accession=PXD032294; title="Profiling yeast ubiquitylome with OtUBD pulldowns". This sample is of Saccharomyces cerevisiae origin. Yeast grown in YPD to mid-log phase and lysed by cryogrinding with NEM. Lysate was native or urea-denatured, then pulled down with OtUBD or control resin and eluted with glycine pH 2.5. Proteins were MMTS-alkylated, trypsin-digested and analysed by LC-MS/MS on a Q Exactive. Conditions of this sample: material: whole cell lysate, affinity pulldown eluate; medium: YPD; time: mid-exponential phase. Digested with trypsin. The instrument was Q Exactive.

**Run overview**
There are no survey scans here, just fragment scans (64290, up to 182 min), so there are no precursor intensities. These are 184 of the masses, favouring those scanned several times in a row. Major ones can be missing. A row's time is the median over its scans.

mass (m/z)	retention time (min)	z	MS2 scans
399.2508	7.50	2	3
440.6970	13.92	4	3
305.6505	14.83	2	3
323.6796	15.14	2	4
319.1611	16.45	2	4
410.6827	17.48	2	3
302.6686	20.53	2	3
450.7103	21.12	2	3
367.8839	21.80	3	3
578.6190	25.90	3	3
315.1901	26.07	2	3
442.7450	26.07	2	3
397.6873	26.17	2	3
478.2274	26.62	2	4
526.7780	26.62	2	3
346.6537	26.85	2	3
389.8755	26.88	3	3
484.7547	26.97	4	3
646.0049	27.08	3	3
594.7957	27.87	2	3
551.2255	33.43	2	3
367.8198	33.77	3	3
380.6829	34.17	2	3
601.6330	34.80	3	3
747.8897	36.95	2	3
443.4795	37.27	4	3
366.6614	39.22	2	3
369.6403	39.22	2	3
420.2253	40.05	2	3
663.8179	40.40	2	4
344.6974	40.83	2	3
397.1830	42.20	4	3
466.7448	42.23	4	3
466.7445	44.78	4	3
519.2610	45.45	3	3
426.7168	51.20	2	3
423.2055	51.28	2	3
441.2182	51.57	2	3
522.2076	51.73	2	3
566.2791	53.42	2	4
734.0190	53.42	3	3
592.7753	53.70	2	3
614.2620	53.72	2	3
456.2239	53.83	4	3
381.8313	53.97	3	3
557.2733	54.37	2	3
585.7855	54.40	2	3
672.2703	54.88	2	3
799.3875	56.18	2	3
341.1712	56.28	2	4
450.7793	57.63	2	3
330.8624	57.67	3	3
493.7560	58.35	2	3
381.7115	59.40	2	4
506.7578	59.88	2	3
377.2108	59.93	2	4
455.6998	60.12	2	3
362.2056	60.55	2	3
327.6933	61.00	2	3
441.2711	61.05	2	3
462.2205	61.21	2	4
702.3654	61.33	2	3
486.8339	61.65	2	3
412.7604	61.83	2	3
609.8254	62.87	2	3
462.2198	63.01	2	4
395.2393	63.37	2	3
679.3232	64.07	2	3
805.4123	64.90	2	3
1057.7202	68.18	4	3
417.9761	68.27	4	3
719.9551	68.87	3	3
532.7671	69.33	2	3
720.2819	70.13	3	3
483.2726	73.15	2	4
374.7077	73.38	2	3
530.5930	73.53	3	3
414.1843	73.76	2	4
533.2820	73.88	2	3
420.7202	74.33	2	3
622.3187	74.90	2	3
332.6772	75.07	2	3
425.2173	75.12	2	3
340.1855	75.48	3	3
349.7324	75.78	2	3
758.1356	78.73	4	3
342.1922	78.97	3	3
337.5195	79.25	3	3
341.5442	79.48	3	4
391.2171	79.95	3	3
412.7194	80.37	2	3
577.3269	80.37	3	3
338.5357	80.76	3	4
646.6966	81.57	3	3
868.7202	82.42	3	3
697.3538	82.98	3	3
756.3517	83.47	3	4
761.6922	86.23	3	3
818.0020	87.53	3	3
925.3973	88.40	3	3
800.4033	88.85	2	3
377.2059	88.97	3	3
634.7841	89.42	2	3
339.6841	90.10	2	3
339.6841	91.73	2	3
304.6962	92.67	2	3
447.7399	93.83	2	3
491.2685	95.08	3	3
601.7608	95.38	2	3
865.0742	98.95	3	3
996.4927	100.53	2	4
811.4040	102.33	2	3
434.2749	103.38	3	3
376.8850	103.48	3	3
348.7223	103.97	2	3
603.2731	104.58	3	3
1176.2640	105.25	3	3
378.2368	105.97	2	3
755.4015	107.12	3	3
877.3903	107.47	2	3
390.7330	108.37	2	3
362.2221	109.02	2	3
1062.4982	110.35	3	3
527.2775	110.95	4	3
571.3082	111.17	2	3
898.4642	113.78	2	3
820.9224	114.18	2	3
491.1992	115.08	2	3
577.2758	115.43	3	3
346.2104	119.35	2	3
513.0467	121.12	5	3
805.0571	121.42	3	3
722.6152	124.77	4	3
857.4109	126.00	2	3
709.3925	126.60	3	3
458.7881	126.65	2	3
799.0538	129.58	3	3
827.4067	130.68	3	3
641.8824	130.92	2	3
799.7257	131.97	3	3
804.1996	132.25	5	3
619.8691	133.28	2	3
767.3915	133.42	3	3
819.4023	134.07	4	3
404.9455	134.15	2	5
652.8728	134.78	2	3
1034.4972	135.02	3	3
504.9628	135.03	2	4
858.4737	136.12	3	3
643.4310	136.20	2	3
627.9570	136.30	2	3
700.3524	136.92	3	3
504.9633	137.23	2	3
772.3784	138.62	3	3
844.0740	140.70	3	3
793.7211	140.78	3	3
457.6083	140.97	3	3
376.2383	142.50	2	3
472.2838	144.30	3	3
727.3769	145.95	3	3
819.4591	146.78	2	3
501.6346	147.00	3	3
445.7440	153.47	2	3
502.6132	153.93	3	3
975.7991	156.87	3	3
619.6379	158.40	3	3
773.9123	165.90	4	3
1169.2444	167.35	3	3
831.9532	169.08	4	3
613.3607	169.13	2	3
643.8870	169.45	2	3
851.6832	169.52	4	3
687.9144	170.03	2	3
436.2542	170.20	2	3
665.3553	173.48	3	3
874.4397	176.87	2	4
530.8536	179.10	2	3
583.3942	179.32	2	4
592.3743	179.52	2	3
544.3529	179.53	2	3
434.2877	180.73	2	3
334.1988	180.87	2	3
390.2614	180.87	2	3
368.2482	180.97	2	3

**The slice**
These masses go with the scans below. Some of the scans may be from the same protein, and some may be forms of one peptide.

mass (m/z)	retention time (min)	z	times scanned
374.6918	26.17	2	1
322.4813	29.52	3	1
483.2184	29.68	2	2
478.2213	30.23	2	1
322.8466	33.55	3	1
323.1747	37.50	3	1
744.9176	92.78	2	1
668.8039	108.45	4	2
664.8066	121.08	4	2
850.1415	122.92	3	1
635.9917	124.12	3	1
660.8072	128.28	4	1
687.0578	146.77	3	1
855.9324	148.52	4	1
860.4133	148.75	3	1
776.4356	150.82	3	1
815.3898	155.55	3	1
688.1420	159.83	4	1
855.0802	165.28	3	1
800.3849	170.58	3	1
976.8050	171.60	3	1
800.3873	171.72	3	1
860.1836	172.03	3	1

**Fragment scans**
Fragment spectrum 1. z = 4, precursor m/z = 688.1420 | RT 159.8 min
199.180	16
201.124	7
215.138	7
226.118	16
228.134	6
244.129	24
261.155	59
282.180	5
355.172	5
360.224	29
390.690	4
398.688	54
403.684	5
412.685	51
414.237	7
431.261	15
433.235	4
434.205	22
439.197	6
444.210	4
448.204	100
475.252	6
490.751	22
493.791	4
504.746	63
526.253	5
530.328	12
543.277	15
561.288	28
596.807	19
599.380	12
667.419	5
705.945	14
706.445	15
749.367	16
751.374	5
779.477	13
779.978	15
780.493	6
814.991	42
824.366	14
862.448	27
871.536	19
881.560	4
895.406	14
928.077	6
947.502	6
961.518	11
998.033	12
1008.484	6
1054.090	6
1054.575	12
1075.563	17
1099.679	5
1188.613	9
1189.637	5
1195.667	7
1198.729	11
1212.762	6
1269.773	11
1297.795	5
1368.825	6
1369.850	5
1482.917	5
Best hit: DGQTREHALLAFTLGVRQLIVAVNK - 90%
Protein: Elongation factor 1-alpha (TEF1, P02994)
Explained peaks:
199.180	16	?
201.124	7	?
215.138	7	internal-TL
226.118	16	?
228.134	6	?
244.129	24	y2-NH3
261.155	59	y2
282.180	5	?
355.172	5	?
360.224	29	y3
390.690	4	?
398.688	54	?
403.684	5	b7-H2O 2+
412.685	51	b7 2+
414.237	7	y4-NH3
431.261	15	y4
433.235	4	?
434.205	22	?
439.197	6	b8-H2O 2+
444.210	4	?
448.204	100	b8 2+
475.252	6	?
490.751	22	?
493.791	4	?
504.746	63	b9 2+
526.253	5	?
530.328	12	y5
543.277	15	?
561.288	28	b10 2+
596.807	19	b11 2+
599.380	12	?
667.419	5	?
705.945	14	y13 2+
706.445	15	y13 2+ isotope
749.367	16	?
751.374	5	?
779.477	13	y14 2+
779.978	15	y14 2+ isotope
780.493	6	?
814.991	42	y15 2+
824.366	14	b7
862.448	27	?
871.536	19	y16 2+
881.560	4	?
895.406	14	b8
928.077	6	y17 2+
947.502	6	?
961.518	11	?
998.033	12	?
1008.484	6	b9
1054.090	6	?
1054.575	12	?
1075.563	17	?
1099.679	5	?
1188.613	9	?
1189.637	5	?
1195.667	7	b22 2+
1198.729	11	?
1212.762	6	?
1269.773	11	?
1297.795	5	?
1368.825	6	?
1369.850	5	?
1482.917	5	?

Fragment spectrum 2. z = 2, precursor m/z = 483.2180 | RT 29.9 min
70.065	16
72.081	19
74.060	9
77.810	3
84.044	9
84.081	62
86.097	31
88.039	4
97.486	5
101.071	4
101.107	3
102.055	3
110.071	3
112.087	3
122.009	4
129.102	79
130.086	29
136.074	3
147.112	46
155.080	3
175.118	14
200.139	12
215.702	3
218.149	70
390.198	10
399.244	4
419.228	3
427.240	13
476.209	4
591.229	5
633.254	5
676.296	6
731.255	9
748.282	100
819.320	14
Best hit: RGNVC[+45.9877]GDAK - 99%
Protein: Elongation factor 1-alpha (TEF1, P02994)
Explained peaks:
70.065	16	?
72.081	19	Imm-V
74.060	9	?
77.810	3	?
84.044	9	?
84.081	62	Imm-K-NH3
86.097	31	?
88.039	4	Imm-D
97.486	5	?
101.071	4	?
101.107	3	Imm-K
102.055	3	?
110.071	3	?
112.087	3	Imm-R-NH3
122.009	4	?
129.102	79	y1-H2O
130.086	29	y1-NH3
136.074	3	?
147.112	46	y1
155.080	3	?
175.118	14	?
200.139	12	y2-H2O
215.702	3	?
218.149	70	y2
390.198	10	y4
399.244	4	a4
419.228	3	?
427.240	13	b4
476.209	4	?
591.229	5	?
633.254	5	b6
676.296	6	?
731.255	9	b7-NH3
748.282	100	b7
819.320	14	b8

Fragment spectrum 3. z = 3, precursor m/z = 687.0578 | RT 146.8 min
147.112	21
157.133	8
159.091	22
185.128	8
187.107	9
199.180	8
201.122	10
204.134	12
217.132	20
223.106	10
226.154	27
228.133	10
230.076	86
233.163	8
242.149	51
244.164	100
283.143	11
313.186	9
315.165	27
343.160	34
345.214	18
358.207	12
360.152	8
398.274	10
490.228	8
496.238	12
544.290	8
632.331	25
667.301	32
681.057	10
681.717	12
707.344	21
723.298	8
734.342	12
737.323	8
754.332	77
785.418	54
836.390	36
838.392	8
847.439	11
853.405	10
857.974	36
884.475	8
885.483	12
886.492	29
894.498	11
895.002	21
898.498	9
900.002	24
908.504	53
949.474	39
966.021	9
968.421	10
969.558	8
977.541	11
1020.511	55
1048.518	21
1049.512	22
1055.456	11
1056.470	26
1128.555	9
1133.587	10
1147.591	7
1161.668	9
Best hit: ERGITIDIALWK[+42.0470]FETPK - 35%
Protein: Elongation factor 1-alpha (TEF1, P02994), if the peptide is right
Explained peaks:
147.112	21	y1
157.133	8	?
159.091	22	Imm-W
185.128	8	?
187.107	9	?
199.180	8	?
201.122	10	?
204.134	12	?
217.132	20	?
223.106	10	?
226.154	27	y2-H2O
228.133	10	?
230.076	86	?
233.163	8	?
242.149	51	?
244.164	100	y2
283.143	11	?
313.186	9	?
315.165	27	?
343.160	34	?
345.214	18	y3
358.207	12	?
360.152	8	?
398.274	10	?
490.228	8	?
496.238	12	?
544.290	8	?
632.331	25	?
667.301	32	?
681.057	10	precursor-H2O 3+
681.717	12	?
707.344	21	?
723.298	8	?
734.342	12	?
737.323	8	?
754.332	77	?
785.418	54	b7
836.390	36	?
838.392	8	?
847.439	11	?
853.405	10	?
857.974	36	b14 2+
884.475	8	?
885.483	12	?
886.492	29	?
894.498	11	?
895.002	21	?
898.498	9	b8
900.002	24	b15-NH3 2+
908.504	53	b15 2+
949.474	39	?
966.021	9	?
968.421	10	?
969.558	8	?
977.541	11	y7
1020.511	55	?
1048.518	21	?
1049.512	22	?
1055.456	11	?
1056.470	26	?
1128.555	9	?
1133.587	10	?
1147.591	7	?
1161.668	9	y9

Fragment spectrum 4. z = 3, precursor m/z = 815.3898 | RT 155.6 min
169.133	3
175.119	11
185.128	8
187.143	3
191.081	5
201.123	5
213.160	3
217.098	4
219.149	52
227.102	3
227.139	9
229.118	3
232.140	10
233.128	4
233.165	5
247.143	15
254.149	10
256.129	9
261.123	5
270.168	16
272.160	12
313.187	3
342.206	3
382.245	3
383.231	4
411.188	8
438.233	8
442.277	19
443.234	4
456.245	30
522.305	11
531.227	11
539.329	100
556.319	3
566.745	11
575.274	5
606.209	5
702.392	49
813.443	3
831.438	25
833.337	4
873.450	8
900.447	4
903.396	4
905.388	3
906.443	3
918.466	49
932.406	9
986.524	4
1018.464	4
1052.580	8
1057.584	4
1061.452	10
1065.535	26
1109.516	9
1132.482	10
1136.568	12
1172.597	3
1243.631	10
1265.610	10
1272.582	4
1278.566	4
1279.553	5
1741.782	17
Best hit: KFVPSKPM[+15.9949]C[+45.9877]VEAFSEYPPLGR - 90%
Protein: Elongation factor 1-alpha (TEF1, P02994)
Explained peaks:
169.133	3	?
175.119	11	y1
185.128	8	?
187.143	3	?
191.081	5	?
201.123	5	internal-VE-CO
213.160	3	?
217.098	4	?
219.149	52	internal-FV-CO
227.102	3	?
227.139	9	?
229.118	3	internal-VE
232.140	10	y2
233.128	4	internal-YP-CO
233.165	5	?
247.143	15	internal-FV
254.149	10	?
256.129	9	?
261.123	5	internal-YP
270.168	16	y5 2+
272.160	12	?
313.187	3	internal-PSK
342.206	3	?
382.245	3	?
383.231	4	?
411.188	8	?
438.233	8	?
442.277	19	y4
443.234	4	?
456.245	30	?
522.305	11	y5-NH3
531.227	11	?
539.329	100	y5
556.319	3	?
566.745	11	?
575.274	5	?
606.209	5	?
702.392	49	y6
813.443	3	?
831.438	25	y7
833.337	4	?
873.450	8	?
900.447	4	?
903.396	4	?
905.388	3	?
906.443	3	?
918.466	49	y8
932.406	9	?
986.524	4	?
1018.464	4	?
1052.580	8	?
1057.584	4	?
1061.452	10	?
1065.535	26	y9
1109.516	9	?
1132.482	10	?
1136.568	12	y10
1172.597	3	?
1243.631	10	?
1265.610	10	y11
1272.582	4	?
1278.566	4	?
1279.553	5	?
1741.782	17	?

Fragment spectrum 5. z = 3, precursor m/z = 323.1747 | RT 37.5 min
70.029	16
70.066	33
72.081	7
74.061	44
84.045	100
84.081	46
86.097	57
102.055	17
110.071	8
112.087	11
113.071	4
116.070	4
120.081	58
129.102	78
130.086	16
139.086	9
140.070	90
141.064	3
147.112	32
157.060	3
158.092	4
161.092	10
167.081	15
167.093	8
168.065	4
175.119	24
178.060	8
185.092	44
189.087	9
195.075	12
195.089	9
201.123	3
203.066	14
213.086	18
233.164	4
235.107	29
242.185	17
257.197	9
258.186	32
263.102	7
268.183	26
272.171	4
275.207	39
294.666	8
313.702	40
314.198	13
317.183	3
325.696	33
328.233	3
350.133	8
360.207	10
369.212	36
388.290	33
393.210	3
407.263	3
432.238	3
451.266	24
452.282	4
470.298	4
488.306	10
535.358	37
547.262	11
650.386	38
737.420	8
Best hit: ETSN[+0.9840]FIKK - 99%
Protein: Elongation factor 1-alpha (TEF1, P02994)
Explained peaks:
70.029	16	?
70.066	33	?
72.081	7	?
74.061	44	y1 2+
84.045	100	Imm-E-H2O
84.081	46	Imm-K-NH3
86.097	57	Imm-L/I
102.055	17	a1
110.071	8	?
112.087	11	?
113.071	4	?
116.070	4	?
120.081	58	Imm-F
129.102	78	y1-H2O
130.086	16	y1-NH3
139.086	9	?
140.070	90	?
141.064	3	?
147.112	32	y1
157.060	3	?
158.092	4	?
161.092	10	internal-TS-CO
167.081	15	?
167.093	8	?
168.065	4	?
175.119	24	?
178.060	8	?
185.092	44	?
189.087	9	internal-TS
195.075	12	?
195.089	9	?
201.123	3	?
203.066	14	internal-SN[+0.9840]
213.086	18	b2-H2O
233.164	4	?
235.107	29	internal-N[+0.9840]F-CO
242.185	17	internal-IK
257.197	9	y2-H2O
258.186	32	?
263.102	7	internal-N[+0.9840]F
268.183	26	y4 2+
272.171	4	?
275.207	39	y2
294.666	8	?
313.702	40	?
314.198	13	?
317.183	3	y5-NH3 2+
325.696	33	y5 2+
328.233	3	?
350.133	8	internal-SN[+0.9840]F
360.207	10	y6-H2O 2+
369.212	36	y6 2+
388.290	33	y3
393.210	3	?
407.263	3	?
432.238	3	?
451.266	24	?
452.282	4	?
470.298	4	?
488.306	10	?
535.358	37	y4
547.262	11	?
650.386	38	y5
737.420	8	y6

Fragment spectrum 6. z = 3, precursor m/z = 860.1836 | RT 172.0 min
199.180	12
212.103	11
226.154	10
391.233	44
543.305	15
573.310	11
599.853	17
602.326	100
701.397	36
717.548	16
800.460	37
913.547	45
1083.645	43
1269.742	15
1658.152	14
Best hit: AIPPHQLAIGTLGLLGLLVVPNPFK - 90%
Protein: ATP synthase subunit K, mitochondrial (ATP19, P81451)
Explained peaks:
199.180	12	?
212.103	11	internal-PN
226.154	10	?
391.233	44	y3
543.305	15	?
573.310	11	internal-PPHQL
599.853	17	?
602.326	100	y5
701.397	36	y6
717.548	16	?
800.460	37	y7
913.547	45	y8
1083.645	43	y10
1269.742	15	b13
1658.152	14	?

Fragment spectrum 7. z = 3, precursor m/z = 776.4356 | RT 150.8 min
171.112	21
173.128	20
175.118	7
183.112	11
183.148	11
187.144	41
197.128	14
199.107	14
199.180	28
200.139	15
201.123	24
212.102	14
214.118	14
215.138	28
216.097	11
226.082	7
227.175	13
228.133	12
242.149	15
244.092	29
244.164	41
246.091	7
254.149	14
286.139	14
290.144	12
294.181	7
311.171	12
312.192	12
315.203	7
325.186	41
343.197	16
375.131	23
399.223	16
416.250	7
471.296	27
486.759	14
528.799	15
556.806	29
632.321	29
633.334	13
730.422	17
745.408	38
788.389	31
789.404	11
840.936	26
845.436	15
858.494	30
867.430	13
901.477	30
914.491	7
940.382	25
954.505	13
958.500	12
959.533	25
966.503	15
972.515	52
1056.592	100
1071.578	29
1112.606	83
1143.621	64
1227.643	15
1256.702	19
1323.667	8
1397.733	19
Best hit: IISGM[+15.9949]GVGGIAVLSPTLISETAPK - 99%
Protein: High-affinity glucose transporter HXT2 (HXT2, P23585)
Explained peaks:
171.112	21	internal-GI
173.128	20	internal-IS-CO
175.118	7	?
183.112	11	internal-IS-H2O
183.148	11	?
187.144	41	internal-TL-CO
197.128	14	internal-TL-H2O
199.107	14	internal-PT
199.180	28	a2
200.139	15	?
201.123	24	internal-IS
212.102	14	?
214.118	14	internal-GVG
215.138	28	internal-TL
216.097	11	?
226.082	7	?
227.175	13	b2
228.133	12	internal-GGI
242.149	15	internal-GIA
244.092	29	?
244.164	41	y2
246.091	7	?
254.149	14	?
286.139	14	internal-SPT
290.144	12	?
294.181	7	internal-PTL-H2O
311.171	12	?
312.192	12	internal-PTL
315.203	7	y3
325.186	41	?
343.197	16	?
375.131	23	?
399.223	16	y4-NH3
416.250	7	y4
471.296	27	?
486.759	14	?
528.799	15	y10 2+
556.806	29	?
632.321	29	y6
633.334	13	?
730.422	17	?
745.408	38	y7
788.389	31	b9
789.404	11	?
840.936	26	?
845.436	15	?
858.494	30	y8
867.430	13	?
901.477	30	b10
914.491	7	?
940.382	25	?
954.505	13	b11-H2O
958.500	12	?
959.533	25	y9
966.503	15	?
972.515	52	b11
1056.592	100	y10
1071.578	29	b12
1112.606	83	?
1143.621	64	y11
1227.643	15	?
1256.702	19	y12
1323.667	8	?
1397.733	19	?

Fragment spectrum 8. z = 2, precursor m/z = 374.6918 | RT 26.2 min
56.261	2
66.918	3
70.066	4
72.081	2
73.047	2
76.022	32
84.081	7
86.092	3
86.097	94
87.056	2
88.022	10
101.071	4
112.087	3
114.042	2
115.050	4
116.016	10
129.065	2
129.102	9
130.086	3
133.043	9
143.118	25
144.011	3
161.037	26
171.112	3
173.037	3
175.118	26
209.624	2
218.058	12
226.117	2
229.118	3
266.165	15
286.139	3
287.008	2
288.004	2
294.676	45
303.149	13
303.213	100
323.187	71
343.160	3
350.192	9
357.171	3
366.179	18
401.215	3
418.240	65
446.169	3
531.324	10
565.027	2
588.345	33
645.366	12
Best hit: CGGIDKR - 99%
Protein: Elongation factor 1-alpha (TEF1, P02994)
Explained peaks:
56.261	2	?
66.918	3	?
70.066	4	?
72.081	2	?
73.047	2	?
76.022	32	a1
84.081	7	Imm-K-NH3
86.092	3	?
86.097	94	Imm-L/I
87.056	2	internal-GG-CO
88.022	10	?
101.071	4	?
112.087	3	Imm-R-NH3
114.042	2	?
115.050	4	internal-GG
116.016	10	?
129.065	2	?
129.102	9	?
130.086	3	?
133.043	9	a2
143.118	25	internal-GI-CO
144.011	3	?
161.037	26	b2
171.112	3	internal-GI
173.037	3	?
175.118	26	y1
209.624	2	?
218.058	12	b3
226.117	2	?
229.118	3	internal-ID
266.165	15	y4 2+
286.139	3	internal-GID
287.008	2	?
288.004	2	?
294.676	45	y5 2+
303.149	13	?
303.213	100	y2
323.187	71	y6 2+
343.160	3	internal-GGID
350.192	9	?
357.171	3	?
366.179	18	precursor-NH3 2+
401.215	3	y3-NH3
418.240	65	y3
446.169	3	b5
531.324	10	y4
565.027	2	?
588.345	33	y5
645.366	12	y6

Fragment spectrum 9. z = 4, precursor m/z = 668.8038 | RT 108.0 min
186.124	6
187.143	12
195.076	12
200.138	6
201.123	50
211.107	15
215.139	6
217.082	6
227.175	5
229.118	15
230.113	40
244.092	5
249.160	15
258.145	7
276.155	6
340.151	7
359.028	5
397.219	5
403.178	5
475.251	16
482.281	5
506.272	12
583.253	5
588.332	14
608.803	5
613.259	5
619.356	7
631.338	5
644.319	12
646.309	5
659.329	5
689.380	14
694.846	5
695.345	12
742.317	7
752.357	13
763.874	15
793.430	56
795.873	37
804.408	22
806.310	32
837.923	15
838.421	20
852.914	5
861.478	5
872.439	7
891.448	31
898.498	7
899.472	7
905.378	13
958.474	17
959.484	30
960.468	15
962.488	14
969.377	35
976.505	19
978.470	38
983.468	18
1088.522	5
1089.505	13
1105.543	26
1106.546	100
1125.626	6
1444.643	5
Best hit: GSTM[+15.9949]HFEYISDSTTHALM[+15.9949]NLQEK - 90%
Protein: 6,7-dimethyl-8-ribityllumazine synthase (RIB4, P50861)
Explained peaks:
186.124	6	?
187.143	12	?
195.076	12	?
200.138	6	?
201.123	50	?
211.107	15	?
215.139	6	?
217.082	6	?
227.175	5	?
229.118	15	?
230.113	40	?
244.092	5	?
249.160	15	?
258.145	7	y2-H2O
276.155	6	y2
340.151	7	?
359.028	5	?
397.219	5	?
403.178	5	?
475.251	16	?
482.281	5	?
506.272	12	?
583.253	5	?
588.332	14	?
608.803	5	?
613.259	5	?
619.356	7	?
631.338	5	y5
644.319	12	?
646.309	5	?
659.329	5	?
689.380	14	?
694.846	5	y12 2+
695.345	12	?
742.317	7	b7-CH4SO
752.357	13	y13 2+
763.874	15	y14-CH4SO 2+
793.430	56	?
795.873	37	y14 2+
804.408	22	?
806.310	32	b7
837.923	15	?
838.421	20	?
852.914	5	?
861.478	5	?
872.439	7	?
891.448	31	y7
898.498	7	y8-CH4SO
899.472	7	?
905.378	13	b8-CH4SO
958.474	17	?
959.484	30	?
960.468	15	?
962.488	14	y8
969.377	35	b8
976.505	19	?
978.470	38	?
983.468	18	?
1088.522	5	?
1089.505	13	?
1105.543	26	?
1106.546	100	?
1125.626	6	?
1444.643	5	?

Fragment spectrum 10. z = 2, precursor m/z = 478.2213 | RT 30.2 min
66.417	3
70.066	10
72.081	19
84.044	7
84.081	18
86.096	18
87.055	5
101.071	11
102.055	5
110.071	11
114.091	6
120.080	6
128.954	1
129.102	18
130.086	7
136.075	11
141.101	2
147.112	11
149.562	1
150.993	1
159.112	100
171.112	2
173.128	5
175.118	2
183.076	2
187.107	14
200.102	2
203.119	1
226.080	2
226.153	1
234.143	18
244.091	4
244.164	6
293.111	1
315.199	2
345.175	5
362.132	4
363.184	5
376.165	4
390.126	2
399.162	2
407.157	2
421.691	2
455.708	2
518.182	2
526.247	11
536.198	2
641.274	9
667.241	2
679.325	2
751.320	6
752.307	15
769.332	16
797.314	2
Best hit: SVQDYESK - 99%
Protein: Pheromone-regulated membrane protein 5 (PRM5, P40476)
Explained peaks:
66.417	3	?
70.066	10	?
72.081	19	Imm-V
84.044	7	Imm-E-H2O
84.081	18	Imm-K-NH3
86.096	18	?
87.055	5	?
101.071	11	Imm-Q
102.055	5	Imm-E
110.071	11	?
114.091	6	?
120.080	6	?
128.954	1	?
129.102	18	y1-H2O
130.086	7	y1-NH3
136.075	11	Imm-Y
141.101	2	?
147.112	11	y1
149.562	1	?
150.993	1	?
159.112	100	a2
171.112	2	?
173.128	5	?
175.118	2	?
183.076	2	?
187.107	14	b2
200.102	2	?
203.119	1	?
226.080	2	?
226.153	1	?
234.143	18	y2
244.091	4	internal-QD
244.164	6	?
293.111	1	internal-YE
315.199	2	?
345.175	5	y3-H2O
362.132	4	?
363.184	5	y3
376.165	4	y6-H2O 2+
390.126	2	?
399.162	2	?
407.157	2	internal-QDY
421.691	2	?
455.708	2	?
518.182	2	?
526.247	11	y4
536.198	2	internal-QDYE
641.274	9	y5
667.241	2	?
679.325	2	?
751.320	6	y6-H2O
752.307	15	y6-NH3
769.332	16	y6
797.314	2	?

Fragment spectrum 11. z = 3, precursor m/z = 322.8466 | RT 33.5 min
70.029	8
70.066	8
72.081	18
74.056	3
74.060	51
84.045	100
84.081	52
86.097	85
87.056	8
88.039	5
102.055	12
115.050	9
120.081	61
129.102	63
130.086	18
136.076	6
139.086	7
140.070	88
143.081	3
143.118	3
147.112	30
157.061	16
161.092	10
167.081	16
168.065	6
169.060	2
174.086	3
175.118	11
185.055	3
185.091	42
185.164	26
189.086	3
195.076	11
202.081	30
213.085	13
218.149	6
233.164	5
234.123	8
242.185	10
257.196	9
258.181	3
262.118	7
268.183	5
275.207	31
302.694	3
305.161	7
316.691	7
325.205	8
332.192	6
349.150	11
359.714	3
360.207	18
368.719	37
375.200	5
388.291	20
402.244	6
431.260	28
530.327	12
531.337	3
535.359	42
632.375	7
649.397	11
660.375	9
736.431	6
Relative to scan 5, this peptide measures about 0.98 Da lighter. Shared peaks include scan 5's y1, y1 2+, y2, y3, y4 and y4 2+. Moved by the same mass, divided by the ion's charge: that scan's y5 to 649.40, y5 2+ to 325.21, y6 to 736.43, y6 2+ to 368.72.
Best hit: ETSNFIKK - 99%
Protein: Elongation factor 1-alpha (TEF1, P02994)
Explained peaks:
70.029	8	?
70.066	8	?
72.081	18	?
74.056	3	?
74.060	51	y1 2+
84.045	100	Imm-E-H2O
84.081	52	Imm-K-NH3
86.097	85	Imm-L/I
87.056	8	Imm-N
88.039	5	?
102.055	12	a1
115.050	9	?
120.081	61	Imm-F
129.102	63	y1-H2O
130.086	18	y1-NH3
136.076	6	?
139.086	7	?
140.070	88	?
143.081	3	?
143.118	3	?
147.112	30	y1
157.061	16	?
161.092	10	internal-TS-CO
167.081	16	?
168.065	6	?
169.060	2	?
174.086	3	internal-SN-CO
175.118	11	?
185.055	3	?
185.091	42	?
185.164	26	?
189.086	3	internal-TS
195.076	11	?
202.081	30	internal-SN
213.085	13	b2-H2O
218.149	6	?
233.164	5	?
234.123	8	internal-NF-CO
242.185	10	internal-IK
257.196	9	y2-H2O
258.181	3	y2-NH3
262.118	7	internal-NF
268.183	5	y4 2+
275.207	31	y2
302.694	3	?
305.161	7	?
316.691	7	y5-NH3 2+
325.205	8	y5 2+
332.192	6	?
349.150	11	internal-SNF
359.714	3	y6-H2O 2+
360.207	18	y6-NH3 2+
368.719	37	y6 2+
375.200	5	internal-NFI
388.291	20	y3
402.244	6	?
431.260	28	?
530.327	12	?
531.337	3	?
535.359	42	y4
632.375	7	y5-NH3
649.397	11	y5
660.375	9	?
736.431	6	y6

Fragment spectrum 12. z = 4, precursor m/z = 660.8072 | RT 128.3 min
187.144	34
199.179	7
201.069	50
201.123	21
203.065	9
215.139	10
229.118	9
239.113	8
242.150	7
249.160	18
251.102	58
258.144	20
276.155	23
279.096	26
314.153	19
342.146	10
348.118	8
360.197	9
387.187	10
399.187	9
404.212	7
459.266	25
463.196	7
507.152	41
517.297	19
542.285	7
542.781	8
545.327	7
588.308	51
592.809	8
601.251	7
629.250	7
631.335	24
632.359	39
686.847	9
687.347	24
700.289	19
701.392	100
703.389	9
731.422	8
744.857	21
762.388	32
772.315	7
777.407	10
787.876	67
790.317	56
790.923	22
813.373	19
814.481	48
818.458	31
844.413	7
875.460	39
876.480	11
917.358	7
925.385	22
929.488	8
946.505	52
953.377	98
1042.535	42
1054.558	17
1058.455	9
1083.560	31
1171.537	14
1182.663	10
Best hit: GSTMHFEYISDSTTHALMNLQEK - 99%
Protein: 6,7-dimethyl-8-ribityllumazine synthase (RIB4, P50861)
Explained peaks:
187.144	34	?
199.179	7	?
201.069	50	?
201.123	21	?
203.065	9	?
215.139	10	?
229.118	9	?
239.113	8	?
242.150	7	?
249.160	18	?
251.102	58	?
258.144	20	y2-H2O
276.155	23	y2
279.096	26	?
314.153	19	?
342.146	10	?
348.118	8	?
360.197	9	?
387.187	10	y3-NH3
399.187	9	?
404.212	7	y3
459.266	25	?
463.196	7	?
507.152	41	?
517.297	19	y4
542.285	7	y9 2+
542.781	8	y9 2+ isotope
545.327	7	?
588.308	51	?
592.809	8	y10 2+
601.251	7	?
629.250	7	?
631.335	24	y5
632.359	39	?
686.847	9	y12 2+
687.347	24	?
700.289	19	?
701.392	100	?
703.389	9	?
731.422	8	?
744.857	21	?
762.388	32	y6
772.315	7	b7-H2O
777.407	10	?
787.876	67	y14 2+
790.317	56	b7
790.923	22	?
813.373	19	?
814.481	48	?
818.458	31	?
844.413	7	y15 2+
875.460	39	y7
876.480	11	?
917.358	7	?
925.385	22	a8
929.488	8	y8-NH3
946.505	52	y8
953.377	98	b8
1042.535	42	?
1054.558	17	?
1058.455	9	?
1083.560	31	y9
1171.537	14	?
1182.663	10	?

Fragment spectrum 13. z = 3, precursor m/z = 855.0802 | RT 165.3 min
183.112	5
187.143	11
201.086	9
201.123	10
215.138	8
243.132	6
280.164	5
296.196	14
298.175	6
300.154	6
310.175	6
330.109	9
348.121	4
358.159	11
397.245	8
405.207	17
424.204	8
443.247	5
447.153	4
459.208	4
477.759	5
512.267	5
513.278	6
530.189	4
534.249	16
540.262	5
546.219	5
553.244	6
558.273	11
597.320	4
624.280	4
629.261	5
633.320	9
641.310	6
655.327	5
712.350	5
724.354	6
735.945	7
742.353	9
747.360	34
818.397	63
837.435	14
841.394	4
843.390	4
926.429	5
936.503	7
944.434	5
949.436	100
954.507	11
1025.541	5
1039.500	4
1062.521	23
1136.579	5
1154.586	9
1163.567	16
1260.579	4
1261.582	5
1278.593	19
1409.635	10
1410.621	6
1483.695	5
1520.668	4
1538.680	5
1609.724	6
Best hit: VTIEDPSIVAEMDTIMANVETER - 99%
Protein: High-affinity glucose transporter HXT2 (HXT2, P23585)
Explained peaks:
183.112	5	b2-H2O
187.143	11	internal-TI-CO
201.086	9	internal-AE
201.123	10	b2
215.138	8	internal-TI
243.132	6	internal-IE
280.164	5	internal-PSI-H2O
296.196	14	b3-H2O
298.175	6	internal-PSI
300.154	6	internal-VAE
310.175	6	?
330.109	9	internal-MDT-H2O
348.121	4	internal-MDT
358.159	11	internal-IED
397.245	8	internal-PSIV
405.207	17	y3
424.204	8	?
443.247	5	b4
447.153	4	internal-AEMD
459.208	4	internal-TIED
477.759	5	?
512.267	5	?
513.278	6	?
530.189	4	?
534.249	16	y4
540.262	5	b5-H2O
546.219	5	?
553.244	6	?
558.273	11	b5
597.320	4	internal-PSIVAE
624.280	4	?
629.261	5	?
633.320	9	y5
641.310	6	?
655.327	5	b6
712.350	5	?
724.354	6	b7-H2O
735.945	7	?
742.353	9	b7
747.360	34	y6
818.397	63	y7
837.435	14	b8-H2O
841.394	4	?
843.390	4	?
926.429	5	?
936.503	7	b9-H2O
944.434	5	?
949.436	100	y8
954.507	11	b9
1025.541	5	b10
1039.500	4	?
1062.521	23	y9
1136.579	5	b11-H2O
1154.586	9	b11
1163.567	16	y10
1260.579	4	y11-H2O
1261.582	5	y11-H2O isotope
1278.593	19	y11
1409.635	10	y12
1410.621	6	?
1483.695	5	b14-H2O
1520.668	4	y13-H2O
1538.680	5	y13
1609.724	6	y14

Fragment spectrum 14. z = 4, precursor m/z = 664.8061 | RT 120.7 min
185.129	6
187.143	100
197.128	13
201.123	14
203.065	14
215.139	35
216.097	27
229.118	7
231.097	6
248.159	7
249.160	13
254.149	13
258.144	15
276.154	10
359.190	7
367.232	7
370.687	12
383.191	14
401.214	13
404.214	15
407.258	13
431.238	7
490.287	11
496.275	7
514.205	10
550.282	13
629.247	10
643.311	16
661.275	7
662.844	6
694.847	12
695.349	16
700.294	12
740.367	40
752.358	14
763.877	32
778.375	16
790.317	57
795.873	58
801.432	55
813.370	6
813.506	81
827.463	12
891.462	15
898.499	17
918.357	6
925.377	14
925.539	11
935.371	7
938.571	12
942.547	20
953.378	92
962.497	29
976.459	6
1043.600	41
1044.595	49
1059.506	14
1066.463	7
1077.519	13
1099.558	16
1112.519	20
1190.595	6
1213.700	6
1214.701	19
Against scan 9, the neutral mass is about 15.99 Da lighter. Shared peaks include scan 9's y2, y7, y8, y12 2+, y13 2+ and y14 2+. Shifted by that mass: that scan's b7 to 790.32, b8 to 953.38.
Best hit: GSTMHFEYISDSTTHALM[+15.9949]NLQEK - 99%
Protein: 6,7-dimethyl-8-ribityllumazine synthase (RIB4, P50861)
Explained peaks:
185.129	6	?
187.143	100	?
197.128	13	?
201.123	14	?
203.065	14	?
215.139	35	?
216.097	27	?
229.118	7	?
231.097	6	?
248.159	7	?
249.160	13	?
254.149	13	?
258.144	15	y2-H2O
276.154	10	y2
359.190	7	?
367.232	7	?
370.687	12	?
383.191	14	?
401.214	13	?
404.214	15	y3
407.258	13	?
431.238	7	?
490.287	11	?
496.275	7	?
514.205	10	b5
550.282	13	y9 2+
629.247	10	?
643.311	16	?
661.275	7	b6
662.844	6	y12-CH4SO 2+
694.847	12	y12 2+
695.349	16	y12 2+ isotope
700.294	12	?
740.367	40	?
752.358	14	y13 2+
763.877	32	y14-CH4SO 2+
778.375	16	y6
790.317	57	b7
795.873	58	y14 2+
801.432	55	?
813.370	6	?
813.506	81	?
827.463	12	y7-CH4SO
891.462	15	y7
898.499	17	y8-CH4SO
918.357	6	?
925.377	14	?
925.539	11	?
935.371	7	b8-H2O
938.571	12	?
942.547	20	?
953.378	92	b8
962.497	29	y8
976.459	6	?
1043.600	41	?
1044.595	49	?
1059.506	14	?
1066.463	7	b9
1077.519	13	?
1099.558	16	y9
1112.519	20	?
1190.595	6	?
1213.700	6	?
1214.701	19	?
Probable second peptide in the scan: LGITEPIIIETK, 2+, precursor 663.90. Ions: y2 (248.16), y4 (490.29), y7 (813.51), y8 (942.55), y9 (1043.60), y11 (1213.70)

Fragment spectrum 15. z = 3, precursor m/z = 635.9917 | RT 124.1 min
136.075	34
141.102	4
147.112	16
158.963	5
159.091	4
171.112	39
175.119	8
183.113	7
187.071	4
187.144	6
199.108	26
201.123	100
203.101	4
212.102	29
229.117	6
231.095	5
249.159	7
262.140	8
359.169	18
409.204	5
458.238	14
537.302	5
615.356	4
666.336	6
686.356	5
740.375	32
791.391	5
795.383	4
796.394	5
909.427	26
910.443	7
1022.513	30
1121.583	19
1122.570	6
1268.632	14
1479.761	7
Best hit: DLPTPNFVINEEKFDK - 99%
Protein: D-serine dehydratase (DSD1, P53095)
Explained peaks:
136.075	34	?
141.102	4	?
147.112	16	y1
158.963	5	?
159.091	4	?
171.112	39	internal-PT-CO
175.119	8	?
183.113	7	?
187.071	4	?
187.144	6	?
199.108	26	internal-PT
201.123	100	a2
203.101	4	?
212.102	29	internal-PN
229.117	6	b2
231.095	5	?
249.159	7	?
262.140	8	y2
359.169	18	internal-PNF
409.204	5	y3
458.238	14	internal-PNFV
537.302	5	y4
615.356	4	?
666.336	6	y5
686.356	5	?
740.375	32	y12 2+
791.391	5	?
795.383	4	y6
796.394	5	?
909.427	26	y7
910.443	7	?
1022.513	30	y8
1121.583	19	y9
1122.570	6	?
1268.632	14	y10
1479.761	7	y12

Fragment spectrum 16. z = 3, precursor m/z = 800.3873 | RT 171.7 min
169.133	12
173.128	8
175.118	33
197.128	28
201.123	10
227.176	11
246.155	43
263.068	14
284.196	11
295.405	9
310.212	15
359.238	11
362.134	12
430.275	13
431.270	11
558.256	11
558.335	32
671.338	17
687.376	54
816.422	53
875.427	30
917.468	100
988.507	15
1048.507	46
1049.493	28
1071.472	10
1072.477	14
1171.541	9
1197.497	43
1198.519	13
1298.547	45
Best hit: VDM[+15.9949]PVIFGLLTC[+45.9877]MTEEQALAR - 99%
Protein: 6,7-dimethyl-8-ribityllumazine synthase (RIB4, P50861)
Explained peaks:
169.133	12	internal-PV-CO
173.128	8	?
175.118	33	y1
197.128	28	internal-PV
201.123	10	?
227.176	11	internal-LL
246.155	43	y2
263.068	14	internal-DM[+15.9949]
284.196	11	internal-GLL
295.405	9	?
310.212	15	internal-PVI
359.238	11	y3
362.134	12	b3
430.275	13	y4
431.270	11	?
558.256	11	b5
558.335	32	y5
671.338	17	b6
687.376	54	y6
816.422	53	y7
875.427	30	b8
917.468	100	y8
988.507	15	b9
1048.507	46	y9
1049.493	28	?
1071.472	10	?
1072.477	14	?
1171.541	9	?
1197.497	43	y10
1198.519	13	?
1298.547	45	y11

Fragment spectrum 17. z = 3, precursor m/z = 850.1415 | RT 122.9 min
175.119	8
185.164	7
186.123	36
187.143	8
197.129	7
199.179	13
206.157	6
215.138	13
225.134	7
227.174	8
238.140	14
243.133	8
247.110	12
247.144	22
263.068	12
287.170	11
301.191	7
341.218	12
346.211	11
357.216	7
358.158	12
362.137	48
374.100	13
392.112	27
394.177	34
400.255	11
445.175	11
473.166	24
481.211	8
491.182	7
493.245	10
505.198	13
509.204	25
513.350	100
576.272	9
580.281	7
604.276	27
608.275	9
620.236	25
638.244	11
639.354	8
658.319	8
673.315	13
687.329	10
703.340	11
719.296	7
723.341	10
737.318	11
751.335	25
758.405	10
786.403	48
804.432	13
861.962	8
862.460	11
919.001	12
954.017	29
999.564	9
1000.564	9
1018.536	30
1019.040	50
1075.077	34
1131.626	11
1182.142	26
Best hit: GKTLLEAIDAIEQPSRPTDKPLR - 90%
Protein: Elongation factor 1-alpha (TEF1, P02994)
Explained peaks:
175.119	8	y1
185.164	7	?
186.123	36	b2
187.143	8	?
197.129	7	?
199.179	13	?
206.157	6	?
215.138	13	?
225.134	7	?
227.174	8	?
238.140	14	?
243.133	8	?
247.110	12	?
247.144	22	?
263.068	12	?
287.170	11	b3
301.191	7	?
341.218	12	?
346.211	11	?
357.216	7	b7 2+
358.158	12	?
362.137	48	?
374.100	13	?
392.112	27	?
394.177	34	?
400.255	11	b4
445.175	11	?
473.166	24	?
481.211	8	?
491.182	7	?
493.245	10	?
505.198	13	?
509.204	25	?
513.350	100	?
576.272	9	?
580.281	7	?
604.276	27	?
608.275	9	?
620.236	25	?
638.244	11	?
639.354	8	y11-NH3 2+
658.319	8	?
673.315	13	?
687.329	10	?
703.340	11	?
719.296	7	?
723.341	10	?
737.318	11	?
751.335	25	?
758.405	10	?
786.403	48	?
804.432	13	y14 2+
861.962	8	b16 2+
862.460	11	b16 2+ isotope
919.001	12	?
954.017	29	y17 2+
999.564	9	?
1000.564	9	?
1018.536	30	b19 2+
1019.040	50	b19 2+ isotope
1075.077	34	y19 2+
1131.626	11	y20 2+
1182.142	26	y21 2+

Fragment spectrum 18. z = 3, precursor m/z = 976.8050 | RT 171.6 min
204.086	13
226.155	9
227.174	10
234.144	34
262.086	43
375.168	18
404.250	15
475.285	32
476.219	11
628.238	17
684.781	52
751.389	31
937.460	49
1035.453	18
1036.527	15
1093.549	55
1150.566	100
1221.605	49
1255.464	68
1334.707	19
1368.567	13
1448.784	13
Best hit: NM[+15.9949]ITGTSQADC[+45.9877]AILIIAGGVGEFEAGISK - 99%
Protein: Elongation factor 1-alpha (TEF1, P02994)
Explained peaks:
204.086	13	?
226.155	9	?
227.174	10	internal-IL
234.144	34	y2
262.086	43	b2
375.168	18	b3
404.250	15	y4
475.285	32	y5
476.219	11	b4
628.238	17	?
684.781	52	?
751.389	31	y7
937.460	49	y9
1035.453	18	b10
1036.527	15	y10
1093.549	55	y11
1150.566	100	y12
1221.605	49	y13
1255.464	68	b12
1334.707	19	y14
1368.567	13	b13
1448.784	13	?

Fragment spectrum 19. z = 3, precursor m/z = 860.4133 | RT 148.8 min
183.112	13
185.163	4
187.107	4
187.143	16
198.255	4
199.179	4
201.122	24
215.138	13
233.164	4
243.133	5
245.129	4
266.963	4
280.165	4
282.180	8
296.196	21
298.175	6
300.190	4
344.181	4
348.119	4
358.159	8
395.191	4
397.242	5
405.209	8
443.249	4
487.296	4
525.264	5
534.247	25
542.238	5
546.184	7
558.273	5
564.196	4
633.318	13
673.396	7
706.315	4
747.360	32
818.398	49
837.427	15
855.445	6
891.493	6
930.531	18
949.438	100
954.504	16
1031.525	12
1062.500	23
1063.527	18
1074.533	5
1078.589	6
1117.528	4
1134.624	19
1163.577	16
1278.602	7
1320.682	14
Relative to scan 13, this peptide measures about 16.00 Da heavier. Recurring here: that scan's y3, y4, y5, y6, y7, y8, y10 and y11.
Best hit: VTIEDPSIVAEM[+15.9949]DTIMANVETER - 99%
Protein: High-affinity glucose transporter HXT2 (HXT2, P23585)
Explained peaks:
183.112	13	b2-H2O
185.163	4	?
187.107	4	?
187.143	16	internal-TI-CO
198.255	4	?
199.179	4	?
201.122	24	b2
215.138	13	internal-TI
233.164	4	?
243.133	5	internal-IE
245.129	4	?
266.963	4	?
280.165	4	internal-PSI-H2O
282.180	8	internal-SIV-H2O
296.196	21	b3-H2O
298.175	6	internal-PSI
300.190	4	internal-SIV
344.181	4	internal-TIE
348.119	4	internal-AEM[+15.9949]
358.159	8	internal-IED
395.191	4	?
397.242	5	internal-PSIV
405.209	8	y3
443.249	4	b4
487.296	4	?
525.264	5	?
534.247	25	y4
542.238	5	?
546.184	7	?
558.273	5	b5
564.196	4	?
633.318	13	y5
673.396	7	?
706.315	4	?
747.360	32	y6
818.398	49	y7
837.427	15	b8-H2O
855.445	6	b8
891.493	6	?
930.531	18	?
949.438	100	y8
954.504	16	b9
1031.525	12	?
1062.500	23	?
1063.527	18	?
1074.533	5	?
1078.589	6	?
1117.528	4	?
1134.624	19	?
1163.577	16	y10
1278.602	7	y11
1320.682	14	?

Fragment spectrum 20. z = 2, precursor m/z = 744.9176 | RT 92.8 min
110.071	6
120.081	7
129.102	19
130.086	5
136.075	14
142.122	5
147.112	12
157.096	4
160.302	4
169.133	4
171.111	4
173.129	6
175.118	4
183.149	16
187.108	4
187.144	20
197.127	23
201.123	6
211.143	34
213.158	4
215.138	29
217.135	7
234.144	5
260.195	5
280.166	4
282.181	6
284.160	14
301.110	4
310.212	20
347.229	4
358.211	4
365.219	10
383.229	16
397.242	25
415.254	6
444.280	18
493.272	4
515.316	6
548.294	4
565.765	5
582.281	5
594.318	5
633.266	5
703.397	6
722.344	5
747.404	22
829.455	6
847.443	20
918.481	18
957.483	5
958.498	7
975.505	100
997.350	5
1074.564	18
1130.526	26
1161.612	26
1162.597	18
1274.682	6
Best hit: LTLSVGATPTSNSLK - 99%
Protein: D-serine dehydratase (DSD1, P53095)
Explained peaks:
110.071	6	?
120.081	7	?
129.102	19	y1-H2O
130.086	5	y1-NH3
136.075	14	?
142.122	5	?
147.112	12	y1
157.096	4	internal-VG
160.302	4	?
169.133	4	?
171.111	4	?
173.129	6	internal-LS-CO
175.118	4	?
183.149	16	?
187.108	4	internal-SV
187.144	20	a2
197.127	23	b2-H2O
201.123	6	internal-LS
211.143	34	?
213.158	4	?
215.138	29	b2
217.135	7	?
234.144	5	?
260.195	5	y2
280.166	4	?
282.181	6	?
284.160	14	?
301.110	4	?
310.212	20	b3-H2O
347.229	4	y3
358.211	4	?
365.219	10	?
383.229	16	?
397.242	25	b4-H2O
415.254	6	b4
444.280	18	?
493.272	4	?
515.316	6	?
548.294	4	y5
565.765	5	?
582.281	5	?
594.318	5	?
633.266	5	?
703.397	6	?
722.344	5	?
747.404	22	?
829.455	6	y8-H2O
847.443	20	y8
918.481	18	y9
957.483	5	y10-H2O
958.498	7	y10-NH3
975.505	100	y10
997.350	5	?
1074.564	18	y11
1130.526	26	?
1161.612	26	y12
1162.597	18	?
1274.682	6	y13

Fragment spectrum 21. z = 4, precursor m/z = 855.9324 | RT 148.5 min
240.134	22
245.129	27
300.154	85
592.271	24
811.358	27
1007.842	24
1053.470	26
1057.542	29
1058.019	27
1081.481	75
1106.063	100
Best hit: DALVSHTNNEKPFLSNFERPLFSLASESNR selected as M+1 - 60%
Protein: Pheromone-regulated membrane protein 5 (PRM5, P40476), if the peptide is right
Explained peaks:
240.134	22	?
245.129	27	internal-PF
300.154	85	b3
592.271	24	y5
811.358	27	?
1007.842	24	y26 3+
1053.470	26	?
1057.542	29	y18 2+
1058.019	27	?
1081.481	75	b10
1106.063	100	y19 2+

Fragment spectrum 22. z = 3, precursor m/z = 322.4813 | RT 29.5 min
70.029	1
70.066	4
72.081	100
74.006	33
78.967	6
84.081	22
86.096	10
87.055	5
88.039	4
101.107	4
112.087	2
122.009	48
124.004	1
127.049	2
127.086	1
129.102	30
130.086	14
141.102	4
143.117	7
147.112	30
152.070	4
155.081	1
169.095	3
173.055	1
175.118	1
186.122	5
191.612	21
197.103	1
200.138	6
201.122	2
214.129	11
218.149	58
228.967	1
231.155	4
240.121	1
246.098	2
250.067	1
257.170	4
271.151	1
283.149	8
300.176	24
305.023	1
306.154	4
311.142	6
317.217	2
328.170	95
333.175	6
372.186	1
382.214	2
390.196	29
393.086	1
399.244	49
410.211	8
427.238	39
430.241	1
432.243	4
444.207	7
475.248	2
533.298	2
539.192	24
Same neutral mass as scan 2, in a different charge state and at about the same time. The peaks in common include scan 2's b4, y1, y2 and y4.
Best hit: RGNVC[+45.9877]GDAK - 99%
Protein: Elongation factor 1-alpha (TEF1, P02994)
Explained peaks:
70.029	1	?
70.066	4	?
72.081	100	Imm-V
74.006	33	?
78.967	6	?
84.081	22	Imm-K-NH3
86.096	10	?
87.055	5	Imm-N
88.039	4	Imm-D
101.107	4	Imm-K
112.087	2	Imm-R-NH3
122.009	48	?
124.004	1	?
127.049	2	?
127.086	1	?
129.102	30	y1-H2O
130.086	14	y1-NH3
141.102	4	?
143.117	7	?
147.112	30	y1
152.070	4	?
155.081	1	?
169.095	3	?
173.055	1	internal-GD
175.118	1	?
186.122	5	?
191.612	21	?
197.103	1	b2-NH3
200.138	6	y2-H2O
201.122	2	y2-NH3
214.129	11	b2
218.149	58	y2
228.967	1	?
231.155	4	?
240.121	1	?
246.098	2	?
250.067	1	?
257.170	4	?
271.151	1	?
283.149	8	?
300.176	24	a3
305.023	1	?
306.154	4	?
311.142	6	b3-NH3
317.217	2	?
328.170	95	b3
333.175	6	y3
372.186	1	y4-H2O
382.214	2	?
390.196	29	y4
393.086	1	internal-C[+45.9877]GDA
399.244	49	a4
410.211	8	b4-NH3
427.238	39	b4
430.241	1	?
432.243	4	?
444.207	7	?
475.248	2	?
533.298	2	?
539.192	24	y5

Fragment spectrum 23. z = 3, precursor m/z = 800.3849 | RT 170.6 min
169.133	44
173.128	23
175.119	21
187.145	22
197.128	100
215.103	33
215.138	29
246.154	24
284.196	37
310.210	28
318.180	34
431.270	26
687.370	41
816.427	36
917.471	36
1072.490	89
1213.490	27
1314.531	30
The same precursor as scan 16. A modification may sit on another residue here, which would move the fragments between the two sites. The peaks in common include that scan's y1, y2, y6, y7 and y8.
Best hit: VDMPVIFGLLTC[+45.9877]M[+15.9949]TEEQALAR - 90%
Protein: 6,7-dimethyl-8-ribityllumazine synthase (RIB4, P50861)
Explained peaks:
169.133	44	?
173.128	23	?
175.119	21	y1
187.145	22	?
197.128	100	?
215.103	33	b2
215.138	29	?
246.154	24	y2
284.196	37	internal-GLL
310.210	28	internal-PVI
318.180	34	internal-IFG
431.270	26	?
687.370	41	y6
816.427	36	y7
917.471	36	y8
1072.490	89	?
1213.490	27	y10
1314.531	30	y11

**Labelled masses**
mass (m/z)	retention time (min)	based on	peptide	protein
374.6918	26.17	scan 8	CGGIDKR	TEF1
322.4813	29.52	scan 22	RGNVC[+45.9877]GDAK	TEF1
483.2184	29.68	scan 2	RGNVC[+45.9877]GDAK	TEF1
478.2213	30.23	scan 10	SVQDYESK	PRM5
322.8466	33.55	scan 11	ETSNFIKK	TEF1
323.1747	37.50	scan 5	ETSN[+0.9840]FIKK	TEF1
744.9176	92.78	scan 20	LTLSVGATPTSNSLK	DSD1
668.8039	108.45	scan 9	GSTM[+15.9949]HFEYISDSTTHALM[+15.9949]NLQEK	RIB4
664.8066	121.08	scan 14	GSTMHFEYISDSTTHALM[+15.9949]NLQEK	RIB4
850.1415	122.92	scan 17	GKTLLEAIDAIEQPSRPTDKPLR	TEF1
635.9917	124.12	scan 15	DLPTPNFVINEEKFDK	DSD1
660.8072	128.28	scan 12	GSTMHFEYISDSTTHALMNLQEK	RIB4
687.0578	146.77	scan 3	ERGITIDIALWK[+42.0470]FETPK (only a guess)	TEF1, if the peptide is right
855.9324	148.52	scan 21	DALVSHTNNEKPFLSNFERPLFSLASESNR selected as M+1 (uncertain)	PRM5, if the peptide is right
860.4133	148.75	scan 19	VTIEDPSIVAEM[+15.9949]DTIMANVETER	HXT2
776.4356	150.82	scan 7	IISGM[+15.9949]GVGGIAVLSPTLISETAPK	HXT2
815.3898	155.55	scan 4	KFVPSKPM[+15.9949]C[+45.9877]VEAFSEYPPLGR	TEF1
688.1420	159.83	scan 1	DGQTREHALLAFTLGVRQLIVAVNK	TEF1
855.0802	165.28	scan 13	VTIEDPSIVAEMDTIMANVETER	HXT2
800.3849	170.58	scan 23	VDMPVIFGLLTC[+45.9877]M[+15.9949]TEEQALAR	RIB4
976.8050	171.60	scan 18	NM[+15.9949]ITGTSQADC[+45.9877]AILIIAGGVGEFEAGISK	TEF1
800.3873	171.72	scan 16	VDM[+15.9949]PVIFGLLTC[+45.9877]MTEEQALAR	RIB4
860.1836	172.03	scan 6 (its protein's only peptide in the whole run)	AIPPHQLAIGTLGLLGLLVVPNPFK	ATP19 (rests on one peptide)

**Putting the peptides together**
- Scans 1, 2, 4, 5, 8, 11, 17, 18 and 22: 7 peptides of Elongation factor 1-alpha (TEF1, P02994). These scans cover residues 31-37, 101-154, 171-178, 223-245, 320-328 and 401-421 of its 458 residues. Scan 3 may belong here too.
- Scans 7, 13 and 19: 2 peptides of High-affinity glucose transporter HXT2 (HXT2, P23585). These scans cover residues 166-189 and 273-295 of its 541 residues.
- Scans 9, 12, 14, 16 and 23: 2 peptides of 6,7-dimethyl-8-ribityllumazine synthase (RIB4, P50861). These scans cover residues 94-137 of its 169 residues.
- Scans 15 and 20: 2 peptides of D-serine dehydratase (DSD1, P53095). These scans cover residues 15-30 and 248-262 of its 428 residues.